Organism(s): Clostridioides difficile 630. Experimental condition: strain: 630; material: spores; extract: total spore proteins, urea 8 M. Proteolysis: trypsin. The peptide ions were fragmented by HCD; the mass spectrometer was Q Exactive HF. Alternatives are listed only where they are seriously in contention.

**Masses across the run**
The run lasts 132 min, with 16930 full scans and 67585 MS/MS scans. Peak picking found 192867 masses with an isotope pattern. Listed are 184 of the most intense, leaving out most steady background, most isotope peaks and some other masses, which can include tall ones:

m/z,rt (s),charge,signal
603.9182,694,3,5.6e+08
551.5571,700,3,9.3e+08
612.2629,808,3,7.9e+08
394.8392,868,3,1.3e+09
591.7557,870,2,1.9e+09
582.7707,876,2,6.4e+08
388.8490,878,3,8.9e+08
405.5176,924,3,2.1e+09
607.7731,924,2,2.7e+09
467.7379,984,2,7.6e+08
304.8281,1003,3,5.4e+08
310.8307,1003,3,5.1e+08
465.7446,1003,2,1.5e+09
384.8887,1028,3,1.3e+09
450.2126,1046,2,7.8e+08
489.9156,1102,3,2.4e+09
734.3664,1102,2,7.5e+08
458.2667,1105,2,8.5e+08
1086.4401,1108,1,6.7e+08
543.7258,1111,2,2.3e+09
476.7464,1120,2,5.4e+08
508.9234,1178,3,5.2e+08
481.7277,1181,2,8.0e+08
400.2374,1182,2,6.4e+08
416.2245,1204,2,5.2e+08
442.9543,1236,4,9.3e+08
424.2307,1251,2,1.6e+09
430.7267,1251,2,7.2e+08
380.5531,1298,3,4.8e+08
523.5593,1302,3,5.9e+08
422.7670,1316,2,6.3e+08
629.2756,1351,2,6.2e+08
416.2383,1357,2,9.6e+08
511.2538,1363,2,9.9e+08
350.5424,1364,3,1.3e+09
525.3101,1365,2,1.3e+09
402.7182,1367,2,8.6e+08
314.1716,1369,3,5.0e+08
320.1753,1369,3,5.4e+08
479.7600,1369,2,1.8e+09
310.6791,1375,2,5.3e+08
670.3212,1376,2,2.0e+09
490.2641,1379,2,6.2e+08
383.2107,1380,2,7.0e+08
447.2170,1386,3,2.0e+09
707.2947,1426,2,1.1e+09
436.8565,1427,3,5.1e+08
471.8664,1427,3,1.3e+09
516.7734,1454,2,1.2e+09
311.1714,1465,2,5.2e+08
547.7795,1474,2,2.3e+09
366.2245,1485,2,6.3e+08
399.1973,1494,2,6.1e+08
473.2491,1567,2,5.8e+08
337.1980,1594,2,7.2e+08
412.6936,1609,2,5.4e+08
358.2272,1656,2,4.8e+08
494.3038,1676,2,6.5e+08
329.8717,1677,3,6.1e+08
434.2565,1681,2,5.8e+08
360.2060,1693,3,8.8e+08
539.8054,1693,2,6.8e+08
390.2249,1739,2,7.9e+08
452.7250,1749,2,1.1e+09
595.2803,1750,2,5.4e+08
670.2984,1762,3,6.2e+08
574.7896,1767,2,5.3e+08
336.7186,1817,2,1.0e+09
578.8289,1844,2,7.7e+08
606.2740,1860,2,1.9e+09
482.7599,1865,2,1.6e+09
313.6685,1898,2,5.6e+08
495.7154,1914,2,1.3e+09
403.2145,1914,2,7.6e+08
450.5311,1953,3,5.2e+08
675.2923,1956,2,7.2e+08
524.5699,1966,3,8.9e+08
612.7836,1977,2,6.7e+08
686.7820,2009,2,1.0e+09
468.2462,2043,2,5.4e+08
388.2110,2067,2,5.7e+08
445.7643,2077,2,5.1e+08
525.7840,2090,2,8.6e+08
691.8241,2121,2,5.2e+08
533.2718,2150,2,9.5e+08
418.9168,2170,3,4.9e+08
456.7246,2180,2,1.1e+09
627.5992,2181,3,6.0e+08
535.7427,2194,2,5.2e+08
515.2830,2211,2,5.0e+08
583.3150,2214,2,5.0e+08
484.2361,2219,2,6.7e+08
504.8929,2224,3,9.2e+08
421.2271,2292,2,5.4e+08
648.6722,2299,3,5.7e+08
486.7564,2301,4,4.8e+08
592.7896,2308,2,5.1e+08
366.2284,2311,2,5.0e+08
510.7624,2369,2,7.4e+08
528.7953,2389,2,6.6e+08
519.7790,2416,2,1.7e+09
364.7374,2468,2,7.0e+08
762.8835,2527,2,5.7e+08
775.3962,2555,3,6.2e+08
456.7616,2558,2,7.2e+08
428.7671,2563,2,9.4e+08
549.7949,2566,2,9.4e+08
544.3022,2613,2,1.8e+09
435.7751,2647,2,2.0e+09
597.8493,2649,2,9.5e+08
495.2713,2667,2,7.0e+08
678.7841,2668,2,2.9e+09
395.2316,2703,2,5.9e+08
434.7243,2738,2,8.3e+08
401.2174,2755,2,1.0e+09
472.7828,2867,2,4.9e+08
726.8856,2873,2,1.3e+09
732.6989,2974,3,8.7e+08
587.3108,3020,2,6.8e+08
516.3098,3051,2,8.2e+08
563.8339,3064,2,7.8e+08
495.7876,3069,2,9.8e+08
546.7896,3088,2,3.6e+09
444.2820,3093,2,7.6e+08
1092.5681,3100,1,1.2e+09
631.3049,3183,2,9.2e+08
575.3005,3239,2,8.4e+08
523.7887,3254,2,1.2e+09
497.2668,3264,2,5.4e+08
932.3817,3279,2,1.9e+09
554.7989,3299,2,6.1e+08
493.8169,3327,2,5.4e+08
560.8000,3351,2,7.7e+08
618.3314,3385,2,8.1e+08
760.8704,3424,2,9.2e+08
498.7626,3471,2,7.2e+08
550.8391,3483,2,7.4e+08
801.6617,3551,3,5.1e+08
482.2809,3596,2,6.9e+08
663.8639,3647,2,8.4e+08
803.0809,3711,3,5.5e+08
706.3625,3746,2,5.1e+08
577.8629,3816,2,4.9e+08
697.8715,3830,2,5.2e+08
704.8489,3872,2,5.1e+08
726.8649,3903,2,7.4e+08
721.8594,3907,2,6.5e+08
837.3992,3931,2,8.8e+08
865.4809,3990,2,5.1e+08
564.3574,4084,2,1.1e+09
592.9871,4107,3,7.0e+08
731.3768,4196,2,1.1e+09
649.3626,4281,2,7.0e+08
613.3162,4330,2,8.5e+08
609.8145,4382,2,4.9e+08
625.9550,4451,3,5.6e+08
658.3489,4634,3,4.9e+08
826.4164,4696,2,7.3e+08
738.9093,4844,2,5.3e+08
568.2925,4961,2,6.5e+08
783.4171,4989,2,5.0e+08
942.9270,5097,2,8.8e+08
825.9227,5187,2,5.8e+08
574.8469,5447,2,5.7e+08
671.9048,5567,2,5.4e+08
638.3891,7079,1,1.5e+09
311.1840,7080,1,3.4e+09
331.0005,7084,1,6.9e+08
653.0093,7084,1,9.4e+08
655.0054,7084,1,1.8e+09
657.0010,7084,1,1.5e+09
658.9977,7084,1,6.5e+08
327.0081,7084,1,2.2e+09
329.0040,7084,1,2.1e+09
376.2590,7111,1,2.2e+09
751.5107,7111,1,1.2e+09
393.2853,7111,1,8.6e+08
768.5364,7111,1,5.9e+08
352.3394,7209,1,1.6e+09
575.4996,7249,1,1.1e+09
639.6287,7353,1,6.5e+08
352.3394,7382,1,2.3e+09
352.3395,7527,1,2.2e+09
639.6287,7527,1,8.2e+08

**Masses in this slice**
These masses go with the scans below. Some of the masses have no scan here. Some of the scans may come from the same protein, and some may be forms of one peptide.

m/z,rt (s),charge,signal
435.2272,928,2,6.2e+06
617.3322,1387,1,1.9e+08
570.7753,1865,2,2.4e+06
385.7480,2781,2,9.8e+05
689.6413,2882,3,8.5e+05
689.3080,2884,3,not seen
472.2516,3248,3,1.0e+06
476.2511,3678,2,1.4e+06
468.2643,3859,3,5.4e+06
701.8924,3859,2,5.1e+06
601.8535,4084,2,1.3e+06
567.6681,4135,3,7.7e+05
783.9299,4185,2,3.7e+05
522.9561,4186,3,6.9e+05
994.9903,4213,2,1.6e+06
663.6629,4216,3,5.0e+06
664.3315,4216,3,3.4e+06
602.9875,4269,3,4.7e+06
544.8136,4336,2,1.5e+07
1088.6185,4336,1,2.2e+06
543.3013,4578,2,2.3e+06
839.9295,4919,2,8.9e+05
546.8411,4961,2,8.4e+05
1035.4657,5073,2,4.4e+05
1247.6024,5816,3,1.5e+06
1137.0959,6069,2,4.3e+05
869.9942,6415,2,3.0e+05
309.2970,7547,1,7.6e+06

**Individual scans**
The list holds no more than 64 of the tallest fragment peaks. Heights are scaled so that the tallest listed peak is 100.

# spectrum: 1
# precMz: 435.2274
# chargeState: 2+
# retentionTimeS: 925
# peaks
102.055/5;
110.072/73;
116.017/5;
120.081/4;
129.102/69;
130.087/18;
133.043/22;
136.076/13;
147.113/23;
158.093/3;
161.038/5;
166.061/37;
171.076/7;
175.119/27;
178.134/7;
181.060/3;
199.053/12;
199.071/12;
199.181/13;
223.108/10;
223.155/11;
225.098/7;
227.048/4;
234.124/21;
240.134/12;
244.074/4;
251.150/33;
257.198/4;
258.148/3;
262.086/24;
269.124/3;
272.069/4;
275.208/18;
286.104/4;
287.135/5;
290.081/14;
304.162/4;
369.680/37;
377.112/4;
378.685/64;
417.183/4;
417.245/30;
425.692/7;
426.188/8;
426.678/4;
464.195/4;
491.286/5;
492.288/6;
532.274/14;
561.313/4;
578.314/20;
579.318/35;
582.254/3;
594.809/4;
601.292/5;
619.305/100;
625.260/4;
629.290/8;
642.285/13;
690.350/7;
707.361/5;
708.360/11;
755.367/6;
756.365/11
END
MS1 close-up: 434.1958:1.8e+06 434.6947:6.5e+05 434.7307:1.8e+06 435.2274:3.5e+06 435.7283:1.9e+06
Best match: IHSDIER, 0.99
From: Ribosome-binding ATPase YchF (ychF, Q182Z7)
Fragment assignments:
102.055  immonium E
110.072  immonium H
158.093  y1-NH3
175.119  y1
223.155  a2
225.098  int HS
251.150  b2
287.135  y2-NH3
304.162  y2
369.680  y6-H2O^2
378.685  y6^2
417.245  y3
532.274  y4
601.292  y5-H2O
619.305  y5
756.365  y6

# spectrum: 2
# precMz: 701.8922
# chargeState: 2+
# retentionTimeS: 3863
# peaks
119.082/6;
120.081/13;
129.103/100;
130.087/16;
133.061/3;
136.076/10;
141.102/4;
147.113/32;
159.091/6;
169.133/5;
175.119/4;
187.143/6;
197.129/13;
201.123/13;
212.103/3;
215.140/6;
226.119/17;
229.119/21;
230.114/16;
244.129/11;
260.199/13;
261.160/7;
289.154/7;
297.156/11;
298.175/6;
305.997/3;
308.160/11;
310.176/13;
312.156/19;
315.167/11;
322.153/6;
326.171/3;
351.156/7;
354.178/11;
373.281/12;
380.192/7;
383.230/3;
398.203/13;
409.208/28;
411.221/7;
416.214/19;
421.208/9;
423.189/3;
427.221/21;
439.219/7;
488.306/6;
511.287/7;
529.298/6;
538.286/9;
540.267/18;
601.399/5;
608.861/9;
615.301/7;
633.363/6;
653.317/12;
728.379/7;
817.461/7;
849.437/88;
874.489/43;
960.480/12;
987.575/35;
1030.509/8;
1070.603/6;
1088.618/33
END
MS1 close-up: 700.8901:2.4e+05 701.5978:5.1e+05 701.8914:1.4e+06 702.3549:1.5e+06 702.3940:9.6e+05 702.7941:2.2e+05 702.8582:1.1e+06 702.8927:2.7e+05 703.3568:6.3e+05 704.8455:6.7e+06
Best match: ADKTLGSELDLLK, 0.99
From: Ribosome-binding ATPase YchF (ychF, Q182Z7)
Fragment assignments:
129.103  y1-H2O
130.087  y1-NH3
147.113  y1
260.199  y2
297.156  b3-H2O
315.167  b3
373.281  y3
398.203  b4-H2O
416.214  b4
488.306  y4
511.287  b5-H2O
529.298  b5
601.399  y5
608.861  y11^2
817.461  y7
874.489  y8
987.575  y9
1030.509  b10
1070.603  y10-H2O
1088.618  y10

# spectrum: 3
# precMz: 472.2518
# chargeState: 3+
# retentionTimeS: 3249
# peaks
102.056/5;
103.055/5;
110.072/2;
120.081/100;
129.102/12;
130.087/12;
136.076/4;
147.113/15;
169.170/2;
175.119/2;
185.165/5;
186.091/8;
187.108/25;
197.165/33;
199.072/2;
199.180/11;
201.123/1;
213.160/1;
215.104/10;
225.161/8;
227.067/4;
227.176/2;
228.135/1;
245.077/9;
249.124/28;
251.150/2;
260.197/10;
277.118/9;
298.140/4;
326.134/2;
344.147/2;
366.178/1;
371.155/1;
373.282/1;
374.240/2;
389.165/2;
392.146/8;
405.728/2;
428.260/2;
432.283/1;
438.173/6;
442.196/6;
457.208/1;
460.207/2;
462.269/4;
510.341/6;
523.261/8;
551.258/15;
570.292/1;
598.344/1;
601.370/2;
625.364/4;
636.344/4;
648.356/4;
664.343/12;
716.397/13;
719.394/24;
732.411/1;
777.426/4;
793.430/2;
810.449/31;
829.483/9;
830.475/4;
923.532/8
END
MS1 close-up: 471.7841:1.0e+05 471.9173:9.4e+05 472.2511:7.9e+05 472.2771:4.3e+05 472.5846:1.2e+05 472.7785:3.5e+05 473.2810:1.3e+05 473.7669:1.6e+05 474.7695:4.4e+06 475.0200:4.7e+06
Best match: FEDVIGQDHIIK selected as M+1, 0.99
From: DNA-directed DNA polymerase (dnaX, Q18C99)
Fragment assignments:
102.056  immonium E
110.072  immonium H
120.081  immonium F
129.102  y1-H2O
130.087  y1-NH3
147.113  y1
185.165  int VI-CO
187.108  int DV-CO
199.180  int II-CO
213.160  int VI
215.104  int DV
227.067  int ED-H2O
227.176  int II
245.077  int ED
249.124  a2
251.150  int HI
260.197  y2
277.118  b2
326.134  int EDV-H2O
344.147  int EDV
366.178  int DHI
373.282  y3
392.146  b3
405.728  y7^2
438.173  int GQDH
462.269  y8^2
510.341  y4
625.364  y5
810.449  y7
923.532  y8

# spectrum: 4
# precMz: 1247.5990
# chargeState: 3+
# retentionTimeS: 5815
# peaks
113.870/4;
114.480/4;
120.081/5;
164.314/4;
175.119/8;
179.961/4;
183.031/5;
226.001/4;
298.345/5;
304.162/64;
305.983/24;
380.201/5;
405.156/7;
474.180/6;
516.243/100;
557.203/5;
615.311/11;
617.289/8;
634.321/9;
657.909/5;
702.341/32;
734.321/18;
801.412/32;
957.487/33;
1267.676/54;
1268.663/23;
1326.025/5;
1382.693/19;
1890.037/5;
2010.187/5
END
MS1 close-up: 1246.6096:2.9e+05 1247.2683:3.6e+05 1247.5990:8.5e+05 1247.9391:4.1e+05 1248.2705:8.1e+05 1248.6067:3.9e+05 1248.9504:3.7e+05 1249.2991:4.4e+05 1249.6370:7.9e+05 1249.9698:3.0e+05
Best match: STLFNAITQAGAESANYPFC(cam)TIDPNVGVVSVPDER selected as M+1, 0.55 / STLFNAITQAGAESAN(deam)YPFC(cam)TIDPNVGVVSVPDER, 0.25 / STLFNAITQ(deam)AGAESANYPFC(cam)TIDPNVGVVSVPDER, 0.05
Either deamidation, or the instrument picked a heavier isotope.
From: Ribosome-binding ATPase YchF (ychF, Q182Z7)
Fragment assignments (top candidate):
120.081  immonium F
175.119  y1
304.162  y2
516.243  y4
615.311  y5
617.289  b6-NH3
634.321  b6
702.341  y6
734.321  int PFC(cam)TID
801.412  y7
1267.676  y12
1382.693  y13

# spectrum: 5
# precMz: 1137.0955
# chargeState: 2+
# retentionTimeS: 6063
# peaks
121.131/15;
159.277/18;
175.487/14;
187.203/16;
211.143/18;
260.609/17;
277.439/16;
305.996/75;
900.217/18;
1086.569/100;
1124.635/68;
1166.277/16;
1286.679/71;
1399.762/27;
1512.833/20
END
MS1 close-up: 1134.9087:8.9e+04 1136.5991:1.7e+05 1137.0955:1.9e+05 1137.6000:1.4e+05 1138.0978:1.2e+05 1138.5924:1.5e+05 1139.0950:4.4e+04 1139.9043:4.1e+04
Best match: VSSELDEIISLPEETIEQLK selected as M+1, 0.60
From: DNA-directed DNA polymerase (dnaX, Q18C99), if the peptide is right
Fragment assignments:
211.143  int LP
1086.569  y9
1286.679  y11
1399.762  y12
1512.833  y13

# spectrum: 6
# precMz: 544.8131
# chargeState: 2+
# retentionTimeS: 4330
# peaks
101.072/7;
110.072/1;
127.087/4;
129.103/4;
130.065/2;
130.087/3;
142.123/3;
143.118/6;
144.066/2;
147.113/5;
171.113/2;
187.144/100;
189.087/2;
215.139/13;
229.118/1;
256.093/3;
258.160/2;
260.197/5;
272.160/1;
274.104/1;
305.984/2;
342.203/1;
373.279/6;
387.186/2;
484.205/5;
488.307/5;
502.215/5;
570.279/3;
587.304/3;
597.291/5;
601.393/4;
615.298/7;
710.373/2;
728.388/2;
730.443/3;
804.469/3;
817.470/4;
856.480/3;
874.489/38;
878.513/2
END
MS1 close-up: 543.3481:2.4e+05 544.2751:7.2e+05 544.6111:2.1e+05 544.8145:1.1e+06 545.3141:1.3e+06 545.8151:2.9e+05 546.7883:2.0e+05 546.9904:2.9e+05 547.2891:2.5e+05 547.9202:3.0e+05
Against scan 2, this peptide measures about 314.16 Da lighter. Shared peaks include that scan's y1, y2, y3, y4, y5, y7 and y8. Moved by the same mass: scan 2's b5 to 215.139 (b2 here).
Best match: TLGSELDLLK, 0.99
From: Ribosome-binding ATPase YchF (ychF, Q182Z7)
Fragment assignments:
129.103  y1-H2O
130.087  y1-NH3
143.118  int LG-CO
147.113  y1
171.113  int LG
187.144  a2
215.139  b2
229.118  int LD
256.093  int GSE-H2O
260.197  y2
272.160  b3
274.104  int GSE
342.203  int LDL
373.279  y3
387.186  int LGSE
488.307  y4
601.393  y5
817.470  y7
856.480  y8-H2O
874.489  y8

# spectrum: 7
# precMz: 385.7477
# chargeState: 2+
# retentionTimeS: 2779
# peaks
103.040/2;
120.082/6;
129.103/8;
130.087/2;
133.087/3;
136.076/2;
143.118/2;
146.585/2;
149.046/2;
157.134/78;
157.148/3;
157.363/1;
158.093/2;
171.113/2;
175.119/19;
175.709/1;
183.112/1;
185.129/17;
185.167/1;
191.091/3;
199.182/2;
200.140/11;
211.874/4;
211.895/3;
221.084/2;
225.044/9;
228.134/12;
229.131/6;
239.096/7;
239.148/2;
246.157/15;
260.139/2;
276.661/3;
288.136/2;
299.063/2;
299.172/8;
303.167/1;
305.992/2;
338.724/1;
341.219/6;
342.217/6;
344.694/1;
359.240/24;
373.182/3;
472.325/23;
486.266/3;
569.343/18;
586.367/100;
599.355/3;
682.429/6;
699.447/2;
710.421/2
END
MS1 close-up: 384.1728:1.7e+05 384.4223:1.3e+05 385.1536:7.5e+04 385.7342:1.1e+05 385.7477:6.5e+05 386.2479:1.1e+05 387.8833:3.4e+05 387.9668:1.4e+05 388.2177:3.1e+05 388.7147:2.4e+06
Best match: ALNLIAR, 0.99
From: DNA-directed DNA polymerase (dnaX, Q18C99)
Fragment assignments:
157.134  a2
158.093  y1-NH3
175.119  y1
185.129  b2
200.140  int LN-CO
228.134  int LN
229.131  y2-NH3
246.157  y2
299.172  b3
341.219  int LNL
342.217  y3-NH3
359.240  y3
472.325  y4
569.343  y5-NH3
586.367  y5
682.429  y6-NH3
699.447  y6

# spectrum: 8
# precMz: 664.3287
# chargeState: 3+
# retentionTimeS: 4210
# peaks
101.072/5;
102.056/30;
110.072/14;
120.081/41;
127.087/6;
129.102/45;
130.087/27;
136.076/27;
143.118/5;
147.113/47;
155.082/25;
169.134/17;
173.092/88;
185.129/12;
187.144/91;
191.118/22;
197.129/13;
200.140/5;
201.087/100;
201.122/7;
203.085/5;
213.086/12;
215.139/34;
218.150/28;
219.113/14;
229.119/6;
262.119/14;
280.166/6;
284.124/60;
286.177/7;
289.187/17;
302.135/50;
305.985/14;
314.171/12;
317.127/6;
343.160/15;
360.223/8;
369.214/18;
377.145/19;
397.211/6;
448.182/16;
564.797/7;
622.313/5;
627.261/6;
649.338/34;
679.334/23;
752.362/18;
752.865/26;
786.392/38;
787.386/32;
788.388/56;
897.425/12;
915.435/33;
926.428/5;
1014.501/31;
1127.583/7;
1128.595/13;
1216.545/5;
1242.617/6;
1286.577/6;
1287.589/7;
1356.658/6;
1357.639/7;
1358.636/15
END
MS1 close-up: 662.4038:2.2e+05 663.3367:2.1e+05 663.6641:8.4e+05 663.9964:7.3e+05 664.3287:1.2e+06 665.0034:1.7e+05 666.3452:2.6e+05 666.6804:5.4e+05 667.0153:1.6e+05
Best match: AETIAFN(deam)DLVEHGTMAAAK selected as M+1, 0.80 / AETIAFNDLVEHGTMAAAK selected as M+2, 0.05
Either deamidation, or the instrument picked a heavier isotope.
From: Ribosome-binding ATPase YchF (ychF, Q182Z7)
Fragment assignments (top candidate):
102.056  immonium E
110.072  immonium H
120.081  immonium F
129.102  y1-H2O
130.087  y1-NH3
147.113  y1
173.092  a2
185.129  int IA
187.144  int TI-CO
191.118  int AF-CO
197.129  int TI-H2O
200.140  y2-H2O
201.087  b2
201.122  y2-NH3
203.085  int MA
215.139  int TI
218.150  y2
219.113  int AF
229.119  int DL
284.124  b3-H2O
286.177  int TIA
289.187  y3
302.135  b3
360.223  y4
397.211  b4-H2O
649.338  y7
679.334  y13^2
752.865  y14^2
786.392  y8
788.388  y15^2
897.425  y9-H2O
915.435  y9
1014.501  y10
1127.583  y11
1128.595  y11+i
1242.617  y12
1357.639  y13
1358.636  y13+i

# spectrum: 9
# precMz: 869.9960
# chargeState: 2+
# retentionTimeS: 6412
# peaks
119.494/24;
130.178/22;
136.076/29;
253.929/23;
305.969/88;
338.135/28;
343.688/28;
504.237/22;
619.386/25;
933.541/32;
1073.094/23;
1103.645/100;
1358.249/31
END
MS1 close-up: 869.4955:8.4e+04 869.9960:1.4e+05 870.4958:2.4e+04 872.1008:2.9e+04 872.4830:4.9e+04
Best match: SSYALLGLISFLTAGPK selected as M+1, 0.60
From: Ribosome-binding ATPase YchF (ychF, Q182Z7), if the peptide is right
Fragment assignments:
136.076  immonium Y
338.135  b3
504.237  b5-H2O
933.541  y9
1103.645  y11

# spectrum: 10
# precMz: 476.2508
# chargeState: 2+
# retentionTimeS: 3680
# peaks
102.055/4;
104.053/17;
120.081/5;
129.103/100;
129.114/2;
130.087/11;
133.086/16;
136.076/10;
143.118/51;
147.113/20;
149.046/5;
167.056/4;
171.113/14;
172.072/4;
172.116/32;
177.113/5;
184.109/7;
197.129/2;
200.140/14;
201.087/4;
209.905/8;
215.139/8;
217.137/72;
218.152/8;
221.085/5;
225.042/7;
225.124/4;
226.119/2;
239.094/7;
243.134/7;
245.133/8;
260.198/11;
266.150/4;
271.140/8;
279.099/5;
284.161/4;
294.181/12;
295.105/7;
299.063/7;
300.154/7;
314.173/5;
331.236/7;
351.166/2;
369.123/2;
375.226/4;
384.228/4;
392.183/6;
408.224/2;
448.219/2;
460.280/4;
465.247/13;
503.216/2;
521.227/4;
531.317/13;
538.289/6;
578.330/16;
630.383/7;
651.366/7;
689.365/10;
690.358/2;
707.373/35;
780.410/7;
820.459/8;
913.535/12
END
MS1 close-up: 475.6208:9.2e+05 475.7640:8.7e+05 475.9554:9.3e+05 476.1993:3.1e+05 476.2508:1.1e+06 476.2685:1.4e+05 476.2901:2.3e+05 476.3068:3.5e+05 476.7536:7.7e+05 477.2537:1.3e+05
Best match: MIELGNFK, 0.99
From: DNA-directed DNA polymerase (dnaX, Q18C99)
Fragment assignments:
102.055  immonium E
104.053  immonium M
120.081  immonium F
129.103  y1-H2O
130.087  y1-NH3
147.113  y1
217.137  a2
245.133  b2
294.181  y2
300.154  int ELG
408.224  y3
448.219  y4-NH3
465.247  y4
578.330  y5
689.365  y6-H2O
707.373  y6
820.459  y7

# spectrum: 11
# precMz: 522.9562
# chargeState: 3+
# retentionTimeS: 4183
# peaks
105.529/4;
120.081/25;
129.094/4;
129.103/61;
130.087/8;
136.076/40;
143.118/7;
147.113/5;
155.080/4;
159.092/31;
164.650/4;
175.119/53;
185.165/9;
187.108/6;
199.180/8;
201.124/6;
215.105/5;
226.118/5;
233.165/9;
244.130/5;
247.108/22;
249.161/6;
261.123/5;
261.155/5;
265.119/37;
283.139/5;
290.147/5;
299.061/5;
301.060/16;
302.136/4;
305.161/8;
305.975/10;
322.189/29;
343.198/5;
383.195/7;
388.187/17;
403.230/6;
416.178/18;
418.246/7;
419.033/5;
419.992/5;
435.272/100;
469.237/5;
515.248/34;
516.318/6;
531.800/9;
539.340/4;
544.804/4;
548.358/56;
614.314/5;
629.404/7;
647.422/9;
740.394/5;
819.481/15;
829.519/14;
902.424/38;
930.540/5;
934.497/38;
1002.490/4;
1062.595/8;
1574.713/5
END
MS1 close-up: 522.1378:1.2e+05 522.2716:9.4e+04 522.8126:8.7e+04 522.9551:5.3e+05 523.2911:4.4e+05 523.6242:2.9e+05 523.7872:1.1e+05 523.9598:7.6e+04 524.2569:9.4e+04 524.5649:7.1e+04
Best match: EYIVKDGDVILFR, 0.99
From: Ribosome-binding ATPase YchF (ychF, Q182Z7)
Fragment assignments:
120.081  immonium F
136.076  immonium Y
175.119  y1
244.130  int KD
265.119  a2
305.161  y2-NH3
322.189  y2
343.198  int VKD
388.187  b3-H2O
416.178  int KDGD
418.246  y3-NH3
435.272  y3
531.800  y9^2
548.358  y4
647.422  y5
819.481  y7
902.424  b8-H2O
934.497  y8
1002.490  b9-NH3
1062.595  y9
Likely also present: VDSLLIIDR [z=2] - b2 215.105, y2 290.147, b3 302.136, y3 403.230, y4 516.318, y7 829.519

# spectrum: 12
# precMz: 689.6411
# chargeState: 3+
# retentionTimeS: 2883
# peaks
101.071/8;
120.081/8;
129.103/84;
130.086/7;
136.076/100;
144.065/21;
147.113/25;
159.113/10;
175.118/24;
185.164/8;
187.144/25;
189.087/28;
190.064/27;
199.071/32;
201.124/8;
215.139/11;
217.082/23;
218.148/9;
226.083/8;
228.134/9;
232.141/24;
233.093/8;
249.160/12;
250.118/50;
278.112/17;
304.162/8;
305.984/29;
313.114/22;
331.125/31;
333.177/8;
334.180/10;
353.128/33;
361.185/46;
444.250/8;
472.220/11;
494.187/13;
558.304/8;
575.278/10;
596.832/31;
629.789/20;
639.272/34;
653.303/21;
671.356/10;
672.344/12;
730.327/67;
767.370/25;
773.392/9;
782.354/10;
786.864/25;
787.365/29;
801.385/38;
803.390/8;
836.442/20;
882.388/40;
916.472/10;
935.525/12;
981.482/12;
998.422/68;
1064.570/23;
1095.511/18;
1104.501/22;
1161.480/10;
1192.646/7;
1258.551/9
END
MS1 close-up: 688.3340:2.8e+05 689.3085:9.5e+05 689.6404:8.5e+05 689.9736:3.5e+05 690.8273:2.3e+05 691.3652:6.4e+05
Best match: DTNYISNYNVDKYDEGR selected as M+1, 0.99
From: Membrane protein (CD630_22290, Q186B8)
Fragment assignments:
136.076  immonium Y
175.118  y1
189.087  a2
199.071  b2-H2O
201.124  int IS
217.082  b2
232.141  y2
250.118  int NY-CO
278.112  int NY
313.114  b3-H2O
331.125  b3
361.185  y3
494.187  b4
629.789  y10^2
639.272  y5
730.327  y12^2
767.370  y6
786.864  y13^2
787.365  y13^2+i
882.388  y7
1095.511  y9

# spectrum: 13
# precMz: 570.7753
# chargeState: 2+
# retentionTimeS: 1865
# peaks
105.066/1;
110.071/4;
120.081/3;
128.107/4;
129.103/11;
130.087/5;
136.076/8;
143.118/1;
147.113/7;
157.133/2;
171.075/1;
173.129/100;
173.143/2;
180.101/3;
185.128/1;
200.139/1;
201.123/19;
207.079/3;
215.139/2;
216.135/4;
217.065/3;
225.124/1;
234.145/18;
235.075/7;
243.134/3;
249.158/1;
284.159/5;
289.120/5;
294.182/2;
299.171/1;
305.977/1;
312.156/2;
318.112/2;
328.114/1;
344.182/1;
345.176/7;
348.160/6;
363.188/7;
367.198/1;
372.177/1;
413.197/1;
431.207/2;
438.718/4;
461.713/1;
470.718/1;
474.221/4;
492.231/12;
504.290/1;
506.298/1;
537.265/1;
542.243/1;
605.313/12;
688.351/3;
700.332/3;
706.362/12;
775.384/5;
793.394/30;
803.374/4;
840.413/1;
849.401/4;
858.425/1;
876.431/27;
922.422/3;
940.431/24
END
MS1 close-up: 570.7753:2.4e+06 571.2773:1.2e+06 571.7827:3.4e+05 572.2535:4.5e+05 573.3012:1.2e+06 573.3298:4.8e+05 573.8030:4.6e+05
Best match: SIM(ox)STLEESK, 0.99
From: Ribosome-binding ATPase YchF (ychF, Q182Z7)
Fragment assignments:
129.103  y1-H2O
130.087  y1-NH3
147.113  y1
173.129  a2
201.123  b2
207.079  int M(ox)S-CO
215.139  int TL
216.135  y2-H2O
217.065  int M(ox)S-H2O
225.124  int LE-H2O
234.145  y2
235.075  int M(ox)S
243.134  int LE
284.159  b3-CH4SO
344.182  int TLE
345.176  y3-H2O
348.160  b3
363.188  y3
372.177  int LEE
438.718  y8-CH4SO^2
461.713  y8-H2O^2
470.718  y8^2
474.221  y4-H2O
492.231  y4
605.313  y5
688.351  y6-H2O
706.362  y6
775.384  y7-H2O
793.394  y7
876.431  y8-CH4SO
922.422  y8-H2O
940.431  y8

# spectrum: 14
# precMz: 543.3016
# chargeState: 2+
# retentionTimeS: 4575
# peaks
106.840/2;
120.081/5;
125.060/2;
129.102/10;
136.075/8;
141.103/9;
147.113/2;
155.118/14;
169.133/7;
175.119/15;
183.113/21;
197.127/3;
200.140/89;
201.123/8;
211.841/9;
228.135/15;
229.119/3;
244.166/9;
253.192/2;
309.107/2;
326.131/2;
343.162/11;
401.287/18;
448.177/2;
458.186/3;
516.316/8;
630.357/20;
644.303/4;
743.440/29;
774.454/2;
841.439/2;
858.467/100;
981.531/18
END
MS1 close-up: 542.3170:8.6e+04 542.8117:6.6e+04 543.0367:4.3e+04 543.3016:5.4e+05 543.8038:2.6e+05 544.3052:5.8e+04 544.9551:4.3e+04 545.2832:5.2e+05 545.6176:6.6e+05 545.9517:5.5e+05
Best match: NIDINDLIR, 0.99
From: DNA-directed DNA polymerase (dnaX, Q18C99)
Fragment assignments:
175.119  y1
200.140  a2
201.123  int ID-CO
228.135  b2
229.119  int ID
326.131  b3-NH3
343.162  b3
401.287  y3
458.186  int DIND
516.316  y4
630.357  y5
743.440  y6
841.439  y7-NH3
858.467  y7

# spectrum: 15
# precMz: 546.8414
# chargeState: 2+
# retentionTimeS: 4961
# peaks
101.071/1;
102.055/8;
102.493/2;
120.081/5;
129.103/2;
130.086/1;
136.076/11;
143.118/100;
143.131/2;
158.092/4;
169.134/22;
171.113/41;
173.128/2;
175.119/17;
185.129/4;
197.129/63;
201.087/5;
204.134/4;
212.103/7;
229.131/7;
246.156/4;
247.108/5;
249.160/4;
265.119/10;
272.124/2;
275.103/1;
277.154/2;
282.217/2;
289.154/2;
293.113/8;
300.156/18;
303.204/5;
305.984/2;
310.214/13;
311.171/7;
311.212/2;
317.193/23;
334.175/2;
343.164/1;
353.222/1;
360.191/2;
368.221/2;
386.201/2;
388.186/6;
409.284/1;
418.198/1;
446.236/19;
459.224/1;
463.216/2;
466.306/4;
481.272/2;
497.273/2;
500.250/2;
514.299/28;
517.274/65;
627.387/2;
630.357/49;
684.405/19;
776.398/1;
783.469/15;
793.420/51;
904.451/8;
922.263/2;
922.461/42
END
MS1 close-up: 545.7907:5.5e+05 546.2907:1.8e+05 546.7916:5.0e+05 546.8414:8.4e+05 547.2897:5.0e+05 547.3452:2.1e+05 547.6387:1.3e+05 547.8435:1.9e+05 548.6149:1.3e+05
Best match: (+26)-LGIVGLPNVGK, 0.85
From: Ribosome-binding ATPase YchF (ychF, Q182Z7)
Fragment assignments:
129.103  y1-H2O
130.086  y1-NH3
169.134  a2
197.129  b2
204.134  y2
282.217  a3
303.204  y3
310.214  b3
311.171  int PNV
409.284  b4
466.306  b5
497.273  y5-NH3
514.299  y5
627.387  y6
684.405  y7
783.469  y8

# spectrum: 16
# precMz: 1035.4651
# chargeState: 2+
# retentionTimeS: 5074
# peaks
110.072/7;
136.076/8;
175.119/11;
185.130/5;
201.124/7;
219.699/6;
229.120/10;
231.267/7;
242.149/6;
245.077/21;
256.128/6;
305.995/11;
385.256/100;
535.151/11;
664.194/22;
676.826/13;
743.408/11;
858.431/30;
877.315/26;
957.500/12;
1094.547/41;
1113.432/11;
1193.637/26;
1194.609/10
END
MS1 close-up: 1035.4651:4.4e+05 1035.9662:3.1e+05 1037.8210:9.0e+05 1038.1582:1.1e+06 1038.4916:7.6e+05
Best match: C(pyrocam)FEDENVVHVDGSVDPLR, 0.70
From: Ribosome-binding ATPase YchF (ychF, Q182Z7), if the peptide is right
Fragment assignments:
110.072  immonium H
175.119  y1
245.077  int ED
385.256  y3
535.151  b4
664.194  b5
743.408  y7
858.431  y8
877.315  b7
957.500  y9
1094.547  y10
1113.432  b9
1193.637  y11

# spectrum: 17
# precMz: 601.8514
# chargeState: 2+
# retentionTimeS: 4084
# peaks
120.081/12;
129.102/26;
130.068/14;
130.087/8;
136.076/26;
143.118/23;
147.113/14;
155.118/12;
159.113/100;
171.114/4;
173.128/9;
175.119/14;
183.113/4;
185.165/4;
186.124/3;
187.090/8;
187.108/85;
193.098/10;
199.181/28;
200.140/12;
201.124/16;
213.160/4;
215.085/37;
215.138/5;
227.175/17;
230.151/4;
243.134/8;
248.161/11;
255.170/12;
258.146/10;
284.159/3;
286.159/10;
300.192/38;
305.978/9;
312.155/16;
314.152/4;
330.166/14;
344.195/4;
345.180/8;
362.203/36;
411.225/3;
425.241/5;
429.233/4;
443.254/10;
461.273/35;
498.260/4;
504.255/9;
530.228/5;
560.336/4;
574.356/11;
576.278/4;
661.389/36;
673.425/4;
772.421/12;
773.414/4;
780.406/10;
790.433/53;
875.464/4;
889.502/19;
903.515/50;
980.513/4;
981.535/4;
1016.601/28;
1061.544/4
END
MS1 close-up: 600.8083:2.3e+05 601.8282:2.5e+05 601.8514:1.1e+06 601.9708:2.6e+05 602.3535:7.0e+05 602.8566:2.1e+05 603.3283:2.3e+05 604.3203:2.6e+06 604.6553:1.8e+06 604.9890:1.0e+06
Best match: SVILESIVNTK, 0.99
From: Membrane protein (CD630_22290, Q186B8)
Fragment assignments:
129.102  y1-H2O
130.087  y1-NH3
147.113  y1
159.113  a2
173.128  int SI-CO
183.113  int SI-H2O
185.165  int VI-CO
187.108  b2
199.181  int IL-CO
201.124  int SI
213.160  int VI
215.138  int LE-CO
227.175  int IL
230.151  y2-H2O
243.134  int LE
248.161  y2
300.192  b3
312.155  int LES-H2O
330.166  int LES
344.195  y3-H2O
345.180  y3-NH3
362.203  y3
429.233  int ESIV
443.254  int ILES
461.273  y4
574.356  y5
661.389  y6
772.421  y7-H2O
790.433  y7
903.515  y8
1016.601  y9

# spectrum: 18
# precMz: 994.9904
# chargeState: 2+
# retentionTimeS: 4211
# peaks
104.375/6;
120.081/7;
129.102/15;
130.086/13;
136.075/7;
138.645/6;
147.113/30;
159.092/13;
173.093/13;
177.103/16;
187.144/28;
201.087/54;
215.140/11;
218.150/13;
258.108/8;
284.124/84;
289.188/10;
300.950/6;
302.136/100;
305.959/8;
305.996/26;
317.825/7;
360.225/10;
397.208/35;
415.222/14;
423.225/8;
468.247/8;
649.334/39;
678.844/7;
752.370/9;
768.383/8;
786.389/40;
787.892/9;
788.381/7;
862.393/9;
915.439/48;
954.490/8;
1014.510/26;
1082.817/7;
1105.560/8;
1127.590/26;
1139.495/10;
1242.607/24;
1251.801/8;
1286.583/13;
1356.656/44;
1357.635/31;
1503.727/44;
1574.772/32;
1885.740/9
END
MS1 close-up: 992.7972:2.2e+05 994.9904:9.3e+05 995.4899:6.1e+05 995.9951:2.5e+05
Best match: AETIAFNDLVEHGTMAAAK, 0.99
From: Ribosome-binding ATPase YchF (ychF, Q182Z7)
Fragment assignments:
120.081  immonium F
129.102  y1-H2O
130.086  y1-NH3
147.113  y1
173.093  a2
187.144  int TI-CO
201.087  b2
215.140  int TI
218.150  y2
284.124  b3-H2O
289.188  y3
302.136  b3
360.225  y4
397.208  b4-H2O
415.222  b4
468.247  b5-H2O
649.334  y7
678.844  y13^2
752.370  y14^2
768.383  y8-H2O
786.389  y8
787.892  y15^2
862.393  b8
915.439  y9
1014.510  y10
1127.590  y11
1242.607  y12
1356.656  y13
1503.727  y14
1574.772  y15

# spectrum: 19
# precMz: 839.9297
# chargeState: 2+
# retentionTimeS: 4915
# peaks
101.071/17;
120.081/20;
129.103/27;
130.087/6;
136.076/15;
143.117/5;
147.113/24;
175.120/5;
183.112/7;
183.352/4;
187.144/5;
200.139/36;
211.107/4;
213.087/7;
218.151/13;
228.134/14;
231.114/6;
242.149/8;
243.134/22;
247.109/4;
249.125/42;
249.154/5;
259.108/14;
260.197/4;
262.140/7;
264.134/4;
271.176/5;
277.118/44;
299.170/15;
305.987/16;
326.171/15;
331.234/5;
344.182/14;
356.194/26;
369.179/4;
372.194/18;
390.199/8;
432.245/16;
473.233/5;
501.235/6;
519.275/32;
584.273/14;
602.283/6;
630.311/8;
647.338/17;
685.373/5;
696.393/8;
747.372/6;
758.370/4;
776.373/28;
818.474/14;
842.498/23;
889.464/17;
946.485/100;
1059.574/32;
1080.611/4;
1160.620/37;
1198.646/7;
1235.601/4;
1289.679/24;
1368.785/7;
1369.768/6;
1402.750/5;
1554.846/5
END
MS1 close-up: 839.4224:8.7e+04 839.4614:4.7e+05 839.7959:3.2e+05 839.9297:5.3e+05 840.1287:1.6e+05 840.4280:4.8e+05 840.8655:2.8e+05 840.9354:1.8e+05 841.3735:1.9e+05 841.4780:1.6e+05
Best match: EFLETLGLEQSGLDK, 0.99
From: Ribosome-binding ATPase YchF (ychF, Q182Z7)
Fragment assignments:
101.071  immonium Q
120.081  immonium F
129.103  y1-H2O
130.087  y1-NH3
147.113  y1
243.134  int LE
249.125  a2
259.108  b2-H2O
262.140  y2
277.118  b2
326.171  int LET-H2O
344.182  int LET
372.194  b3-H2O
390.199  b3
432.245  y4
501.235  b4-H2O
519.275  y5
602.283  b5-H2O
630.311  y6-NH3
647.338  y6
758.370  y7-H2O
776.373  y7
889.464  y8
946.485  y9
1059.574  y10
1160.620  y11
1289.679  y12
1402.750  y13

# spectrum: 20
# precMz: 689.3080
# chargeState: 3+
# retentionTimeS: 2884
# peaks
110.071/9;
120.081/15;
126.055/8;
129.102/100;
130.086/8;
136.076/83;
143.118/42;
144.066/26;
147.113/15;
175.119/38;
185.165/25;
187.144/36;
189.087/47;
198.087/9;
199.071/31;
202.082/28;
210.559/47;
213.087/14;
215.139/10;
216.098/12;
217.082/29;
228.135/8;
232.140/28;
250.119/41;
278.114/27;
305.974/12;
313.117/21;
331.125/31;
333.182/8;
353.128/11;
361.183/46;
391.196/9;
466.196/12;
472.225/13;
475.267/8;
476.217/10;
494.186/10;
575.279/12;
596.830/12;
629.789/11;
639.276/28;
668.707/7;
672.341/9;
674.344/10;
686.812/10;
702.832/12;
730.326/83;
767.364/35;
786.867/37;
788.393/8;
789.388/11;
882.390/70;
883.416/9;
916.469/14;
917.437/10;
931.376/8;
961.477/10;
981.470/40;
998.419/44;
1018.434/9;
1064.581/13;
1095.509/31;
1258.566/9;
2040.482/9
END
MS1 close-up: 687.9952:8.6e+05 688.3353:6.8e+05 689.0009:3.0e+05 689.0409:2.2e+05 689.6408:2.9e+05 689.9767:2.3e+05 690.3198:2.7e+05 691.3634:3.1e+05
Best match: DTNYISNYNVDKYDEGR, 0.99
From: Membrane protein (CD630_22290, Q186B8)
Fragment assignments:
136.076  immonium Y
175.119  y1
189.087  a2
198.087  int TN-H2O
199.071  b2-H2O
202.082  int SN
216.098  int TN
217.082  b2
232.140  y2
250.119  int NY-CO
278.114  int NY
313.117  b3-H2O
331.125  b3
361.183  y3
391.196  int NYI
466.196  a4
476.217  y4
494.186  b4
629.789  y10^2
639.276  y5
686.812  y11^2
730.326  y12^2
767.364  y6
786.867  y13^2
882.390  y7
981.470  y8
1095.509  y9
1258.566  y10

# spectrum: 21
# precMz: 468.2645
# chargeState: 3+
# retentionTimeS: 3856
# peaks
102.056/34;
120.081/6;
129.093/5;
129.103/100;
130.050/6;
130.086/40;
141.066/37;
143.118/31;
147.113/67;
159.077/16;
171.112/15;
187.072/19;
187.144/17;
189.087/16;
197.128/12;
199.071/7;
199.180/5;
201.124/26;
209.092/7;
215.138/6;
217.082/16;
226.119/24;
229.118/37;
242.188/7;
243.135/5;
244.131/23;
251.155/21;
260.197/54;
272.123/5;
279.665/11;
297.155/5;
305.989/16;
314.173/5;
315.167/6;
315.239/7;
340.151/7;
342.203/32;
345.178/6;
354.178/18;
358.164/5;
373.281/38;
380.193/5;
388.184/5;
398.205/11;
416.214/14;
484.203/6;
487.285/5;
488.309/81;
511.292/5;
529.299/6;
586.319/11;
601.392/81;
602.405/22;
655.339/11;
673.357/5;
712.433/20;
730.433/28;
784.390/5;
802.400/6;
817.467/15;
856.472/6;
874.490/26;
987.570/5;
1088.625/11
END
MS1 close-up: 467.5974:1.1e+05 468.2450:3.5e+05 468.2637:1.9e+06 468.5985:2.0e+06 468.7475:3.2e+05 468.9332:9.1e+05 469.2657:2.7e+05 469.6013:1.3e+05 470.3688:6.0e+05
Same neutral mass as scan 2, at another charge and at about the same time. The peaks in common include scan 2's y2, y3, y4, y5, y7, y8, y9 and y10.
Best match: ADKTLGSELDLLK, 0.99
From: Ribosome-binding ATPase YchF (ychF, Q182Z7)
Fragment assignments:
102.056  immonium E
129.103  y1-H2O
130.086  y1-NH3
143.118  int LG-CO
147.113  y1
159.077  a2
171.112  int LG
187.072  b2
187.144  y3^2
189.087  int SE-CO
197.128  int TL-H2O
199.071  int SE-H2O
201.124  int LD-CO
215.138  int TL
217.082  int SE
229.118  int LD
242.188  y2-H2O
243.135  int EL
244.131  int DK
260.197  y2
297.155  b3-H2O
315.167  b3
340.151  int ELD-H2O
342.203  int LDL
345.178  int DKT
358.164  int ELD
373.281  y3
398.205  b4-H2O
416.214  b4
488.309  y4
511.292  b5-H2O
529.299  b5
586.319  b6
601.392  y5
655.339  b7-H2O
673.357  b7
712.433  y6-H2O
730.433  y6
784.390  b8-H2O
802.400  b8
817.467  y7
856.472  y8-H2O
874.490  y8
987.570  y9
1088.625  y10

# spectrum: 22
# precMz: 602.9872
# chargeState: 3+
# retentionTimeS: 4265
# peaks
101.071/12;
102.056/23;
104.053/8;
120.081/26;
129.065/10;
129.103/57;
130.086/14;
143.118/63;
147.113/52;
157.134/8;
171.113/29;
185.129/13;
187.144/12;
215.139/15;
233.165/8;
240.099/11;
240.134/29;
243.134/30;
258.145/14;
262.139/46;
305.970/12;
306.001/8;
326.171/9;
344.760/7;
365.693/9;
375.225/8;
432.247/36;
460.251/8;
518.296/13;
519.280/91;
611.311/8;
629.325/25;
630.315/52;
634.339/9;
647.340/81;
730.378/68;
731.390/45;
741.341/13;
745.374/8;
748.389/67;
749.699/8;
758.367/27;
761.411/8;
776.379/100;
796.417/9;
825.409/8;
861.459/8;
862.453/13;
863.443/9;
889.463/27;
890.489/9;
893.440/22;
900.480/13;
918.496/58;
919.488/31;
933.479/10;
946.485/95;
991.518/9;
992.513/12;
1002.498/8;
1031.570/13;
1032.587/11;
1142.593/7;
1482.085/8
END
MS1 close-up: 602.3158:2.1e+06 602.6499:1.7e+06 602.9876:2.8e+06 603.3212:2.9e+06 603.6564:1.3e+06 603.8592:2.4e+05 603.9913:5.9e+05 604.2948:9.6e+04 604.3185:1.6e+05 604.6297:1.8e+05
Against scan 19, this peptide measures about 128.09 Da heavier. The peaks in common include that scan's y1, y2, y4, y5, y7, y8 and y9. Shifted by that mass: that scan's b3 to 518.296 (b4 here).
Best match: KEFLETLGLEQSGLDK, 0.99
From: Ribosome-binding ATPase YchF (ychF, Q182Z7)
Fragment assignments:
101.071  immonium Q
102.056  immonium E
120.081  immonium F
129.103  y1-H2O
130.086  y1-NH3
143.118  int LG-CO
147.113  y1
171.113  int LG
187.144  int TL-CO
215.139  int TL
240.134  b2-H2O
243.134  int LE
258.145  b2
262.139  y2
365.693  b6-H2O^2
375.225  y3
432.247  y4
518.296  b4
519.280  y5
629.325  b5-H2O
630.315  b5-NH3
647.340  b5
730.378  b6-H2O
748.389  b6
758.367  y7-H2O
776.379  y7
889.463  y8
900.480  b8-H2O
918.496  b8
946.485  y9
1031.570  b9

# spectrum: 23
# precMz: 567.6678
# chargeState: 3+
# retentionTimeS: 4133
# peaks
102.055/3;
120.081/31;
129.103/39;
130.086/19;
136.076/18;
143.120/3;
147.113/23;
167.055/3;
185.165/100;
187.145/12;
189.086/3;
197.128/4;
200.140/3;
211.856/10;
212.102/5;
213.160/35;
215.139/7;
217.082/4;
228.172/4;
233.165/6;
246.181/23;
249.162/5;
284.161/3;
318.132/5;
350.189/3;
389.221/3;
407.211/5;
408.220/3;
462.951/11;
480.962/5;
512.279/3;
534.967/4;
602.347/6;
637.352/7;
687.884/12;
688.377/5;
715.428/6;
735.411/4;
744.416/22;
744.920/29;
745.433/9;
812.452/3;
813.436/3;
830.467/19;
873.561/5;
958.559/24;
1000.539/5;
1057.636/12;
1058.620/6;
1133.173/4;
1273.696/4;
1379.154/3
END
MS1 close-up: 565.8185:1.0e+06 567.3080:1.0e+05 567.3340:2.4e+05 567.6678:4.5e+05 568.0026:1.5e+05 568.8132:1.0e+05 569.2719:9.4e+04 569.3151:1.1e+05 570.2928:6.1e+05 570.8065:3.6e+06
Best match: IVLTSEVKDINLEVK selected as M+1, 0.99
From: DNA-directed DNA polymerase (dnaX, Q18C99)
Fragment assignments:
102.055  immonium E
129.103  y1-H2O
130.086  y1-NH3
147.113  y1
185.165  a2
187.145  int LT-CO
189.086  int TS
197.128  int LT-H2O
213.160  b2
215.139  int LT
217.082  int SE
228.172  y2-H2O
246.181  y2
318.132  int TSE
602.347  y5
637.352  y11^2
687.884  y12^2
715.428  y6
735.411  y13-H2O^2
744.416  y13^2
744.920  y13^2+i
812.452  y7-H2O
813.436  y7-NH3
830.467  y7
958.559  y8
1057.636  y9
1273.696  y11

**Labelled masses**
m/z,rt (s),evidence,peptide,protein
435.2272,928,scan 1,IHSDIER,ychF
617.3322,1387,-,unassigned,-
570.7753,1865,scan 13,SIM(ox)STLEESK,ychF
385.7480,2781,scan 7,ALNLIAR,dnaX
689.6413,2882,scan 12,DTNYISNYNVDKYDEGR selected as M+1,Membrane protein (Q186B8)
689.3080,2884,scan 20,DTNYISNYNVDKYDEGR,Membrane protein (Q186B8)
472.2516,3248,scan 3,FEDVIGQDHIIK selected as M+1,dnaX
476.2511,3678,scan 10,MIELGNFK,dnaX
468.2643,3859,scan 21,ADKTLGSELDLLK,ychF
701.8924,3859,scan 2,ADKTLGSELDLLK,ychF
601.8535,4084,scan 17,SVILESIVNTK,Membrane protein (Q186B8)
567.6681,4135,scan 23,IVLTSEVKDINLEVK selected as M+1,dnaX
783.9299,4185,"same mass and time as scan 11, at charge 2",EYIVKDGDVILFR,ychF
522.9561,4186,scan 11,EYIVKDGDVILFR,ychF
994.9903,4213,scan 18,AETIAFNDLVEHGTMAAAK,ychF
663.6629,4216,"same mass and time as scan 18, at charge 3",AETIAFNDLVEHGTMAAAK,ychF
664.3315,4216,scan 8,AETIAFN(deam)DLVEHGTMAAAK selected as M+1 (uncertain),ychF
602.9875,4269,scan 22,KEFLETLGLEQSGLDK,ychF
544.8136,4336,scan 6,TLGSELDLLK,ychF
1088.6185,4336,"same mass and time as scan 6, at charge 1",TLGSELDLLK,ychF
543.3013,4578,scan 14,NIDINDLIR,dnaX
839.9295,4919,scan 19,EFLETLGLEQSGLDK,ychF
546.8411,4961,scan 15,(+26)-LGIVGLPNVGK,ychF
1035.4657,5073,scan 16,C(pyrocam)FEDENVVHVDGSVDPLR (uncertain),"ychF, if the peptide is right"
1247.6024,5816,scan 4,STLFNAITQAGAESANYPFC(cam)TIDPNVGVVSVPDER selected as M+1 (uncertain),ychF
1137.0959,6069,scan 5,VSSELDEIISLPEETIEQLK selected as M+1 (uncertain),"dnaX, if the peptide is right"
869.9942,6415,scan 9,SSYALLGLISFLTAGPK selected as M+1 (uncertain),"ychF, if the peptide is right"
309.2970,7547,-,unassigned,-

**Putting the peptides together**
- Scans 1, 2, 4, 6, 8, 11, 13, 15, 18, 19, 21 and 22: 10 peptides of Ribosome-binding ATPase YchF (ychF, Q182Z7). These scans cover residues 3-48, 151-173, 255-270, 310-316, 321-339 and 350-362 of its 365 residues. Scans 9 and 16 may belong here too.
- Scans 3, 7, 10, 14 and 23: 5 peptides of DNA-directed DNA polymerase (dnaX, Q18C99). These scans cover residues 14-25, 201-207, 320-328, 379-386 and 500-514 of its 545 residues. Scan 5 may belong here too.
- Scans 12, 17 and 20: 2 peptides of Membrane protein (CD630_22290, Q186B8). These scans cover residues 610-637 of its 673 residues.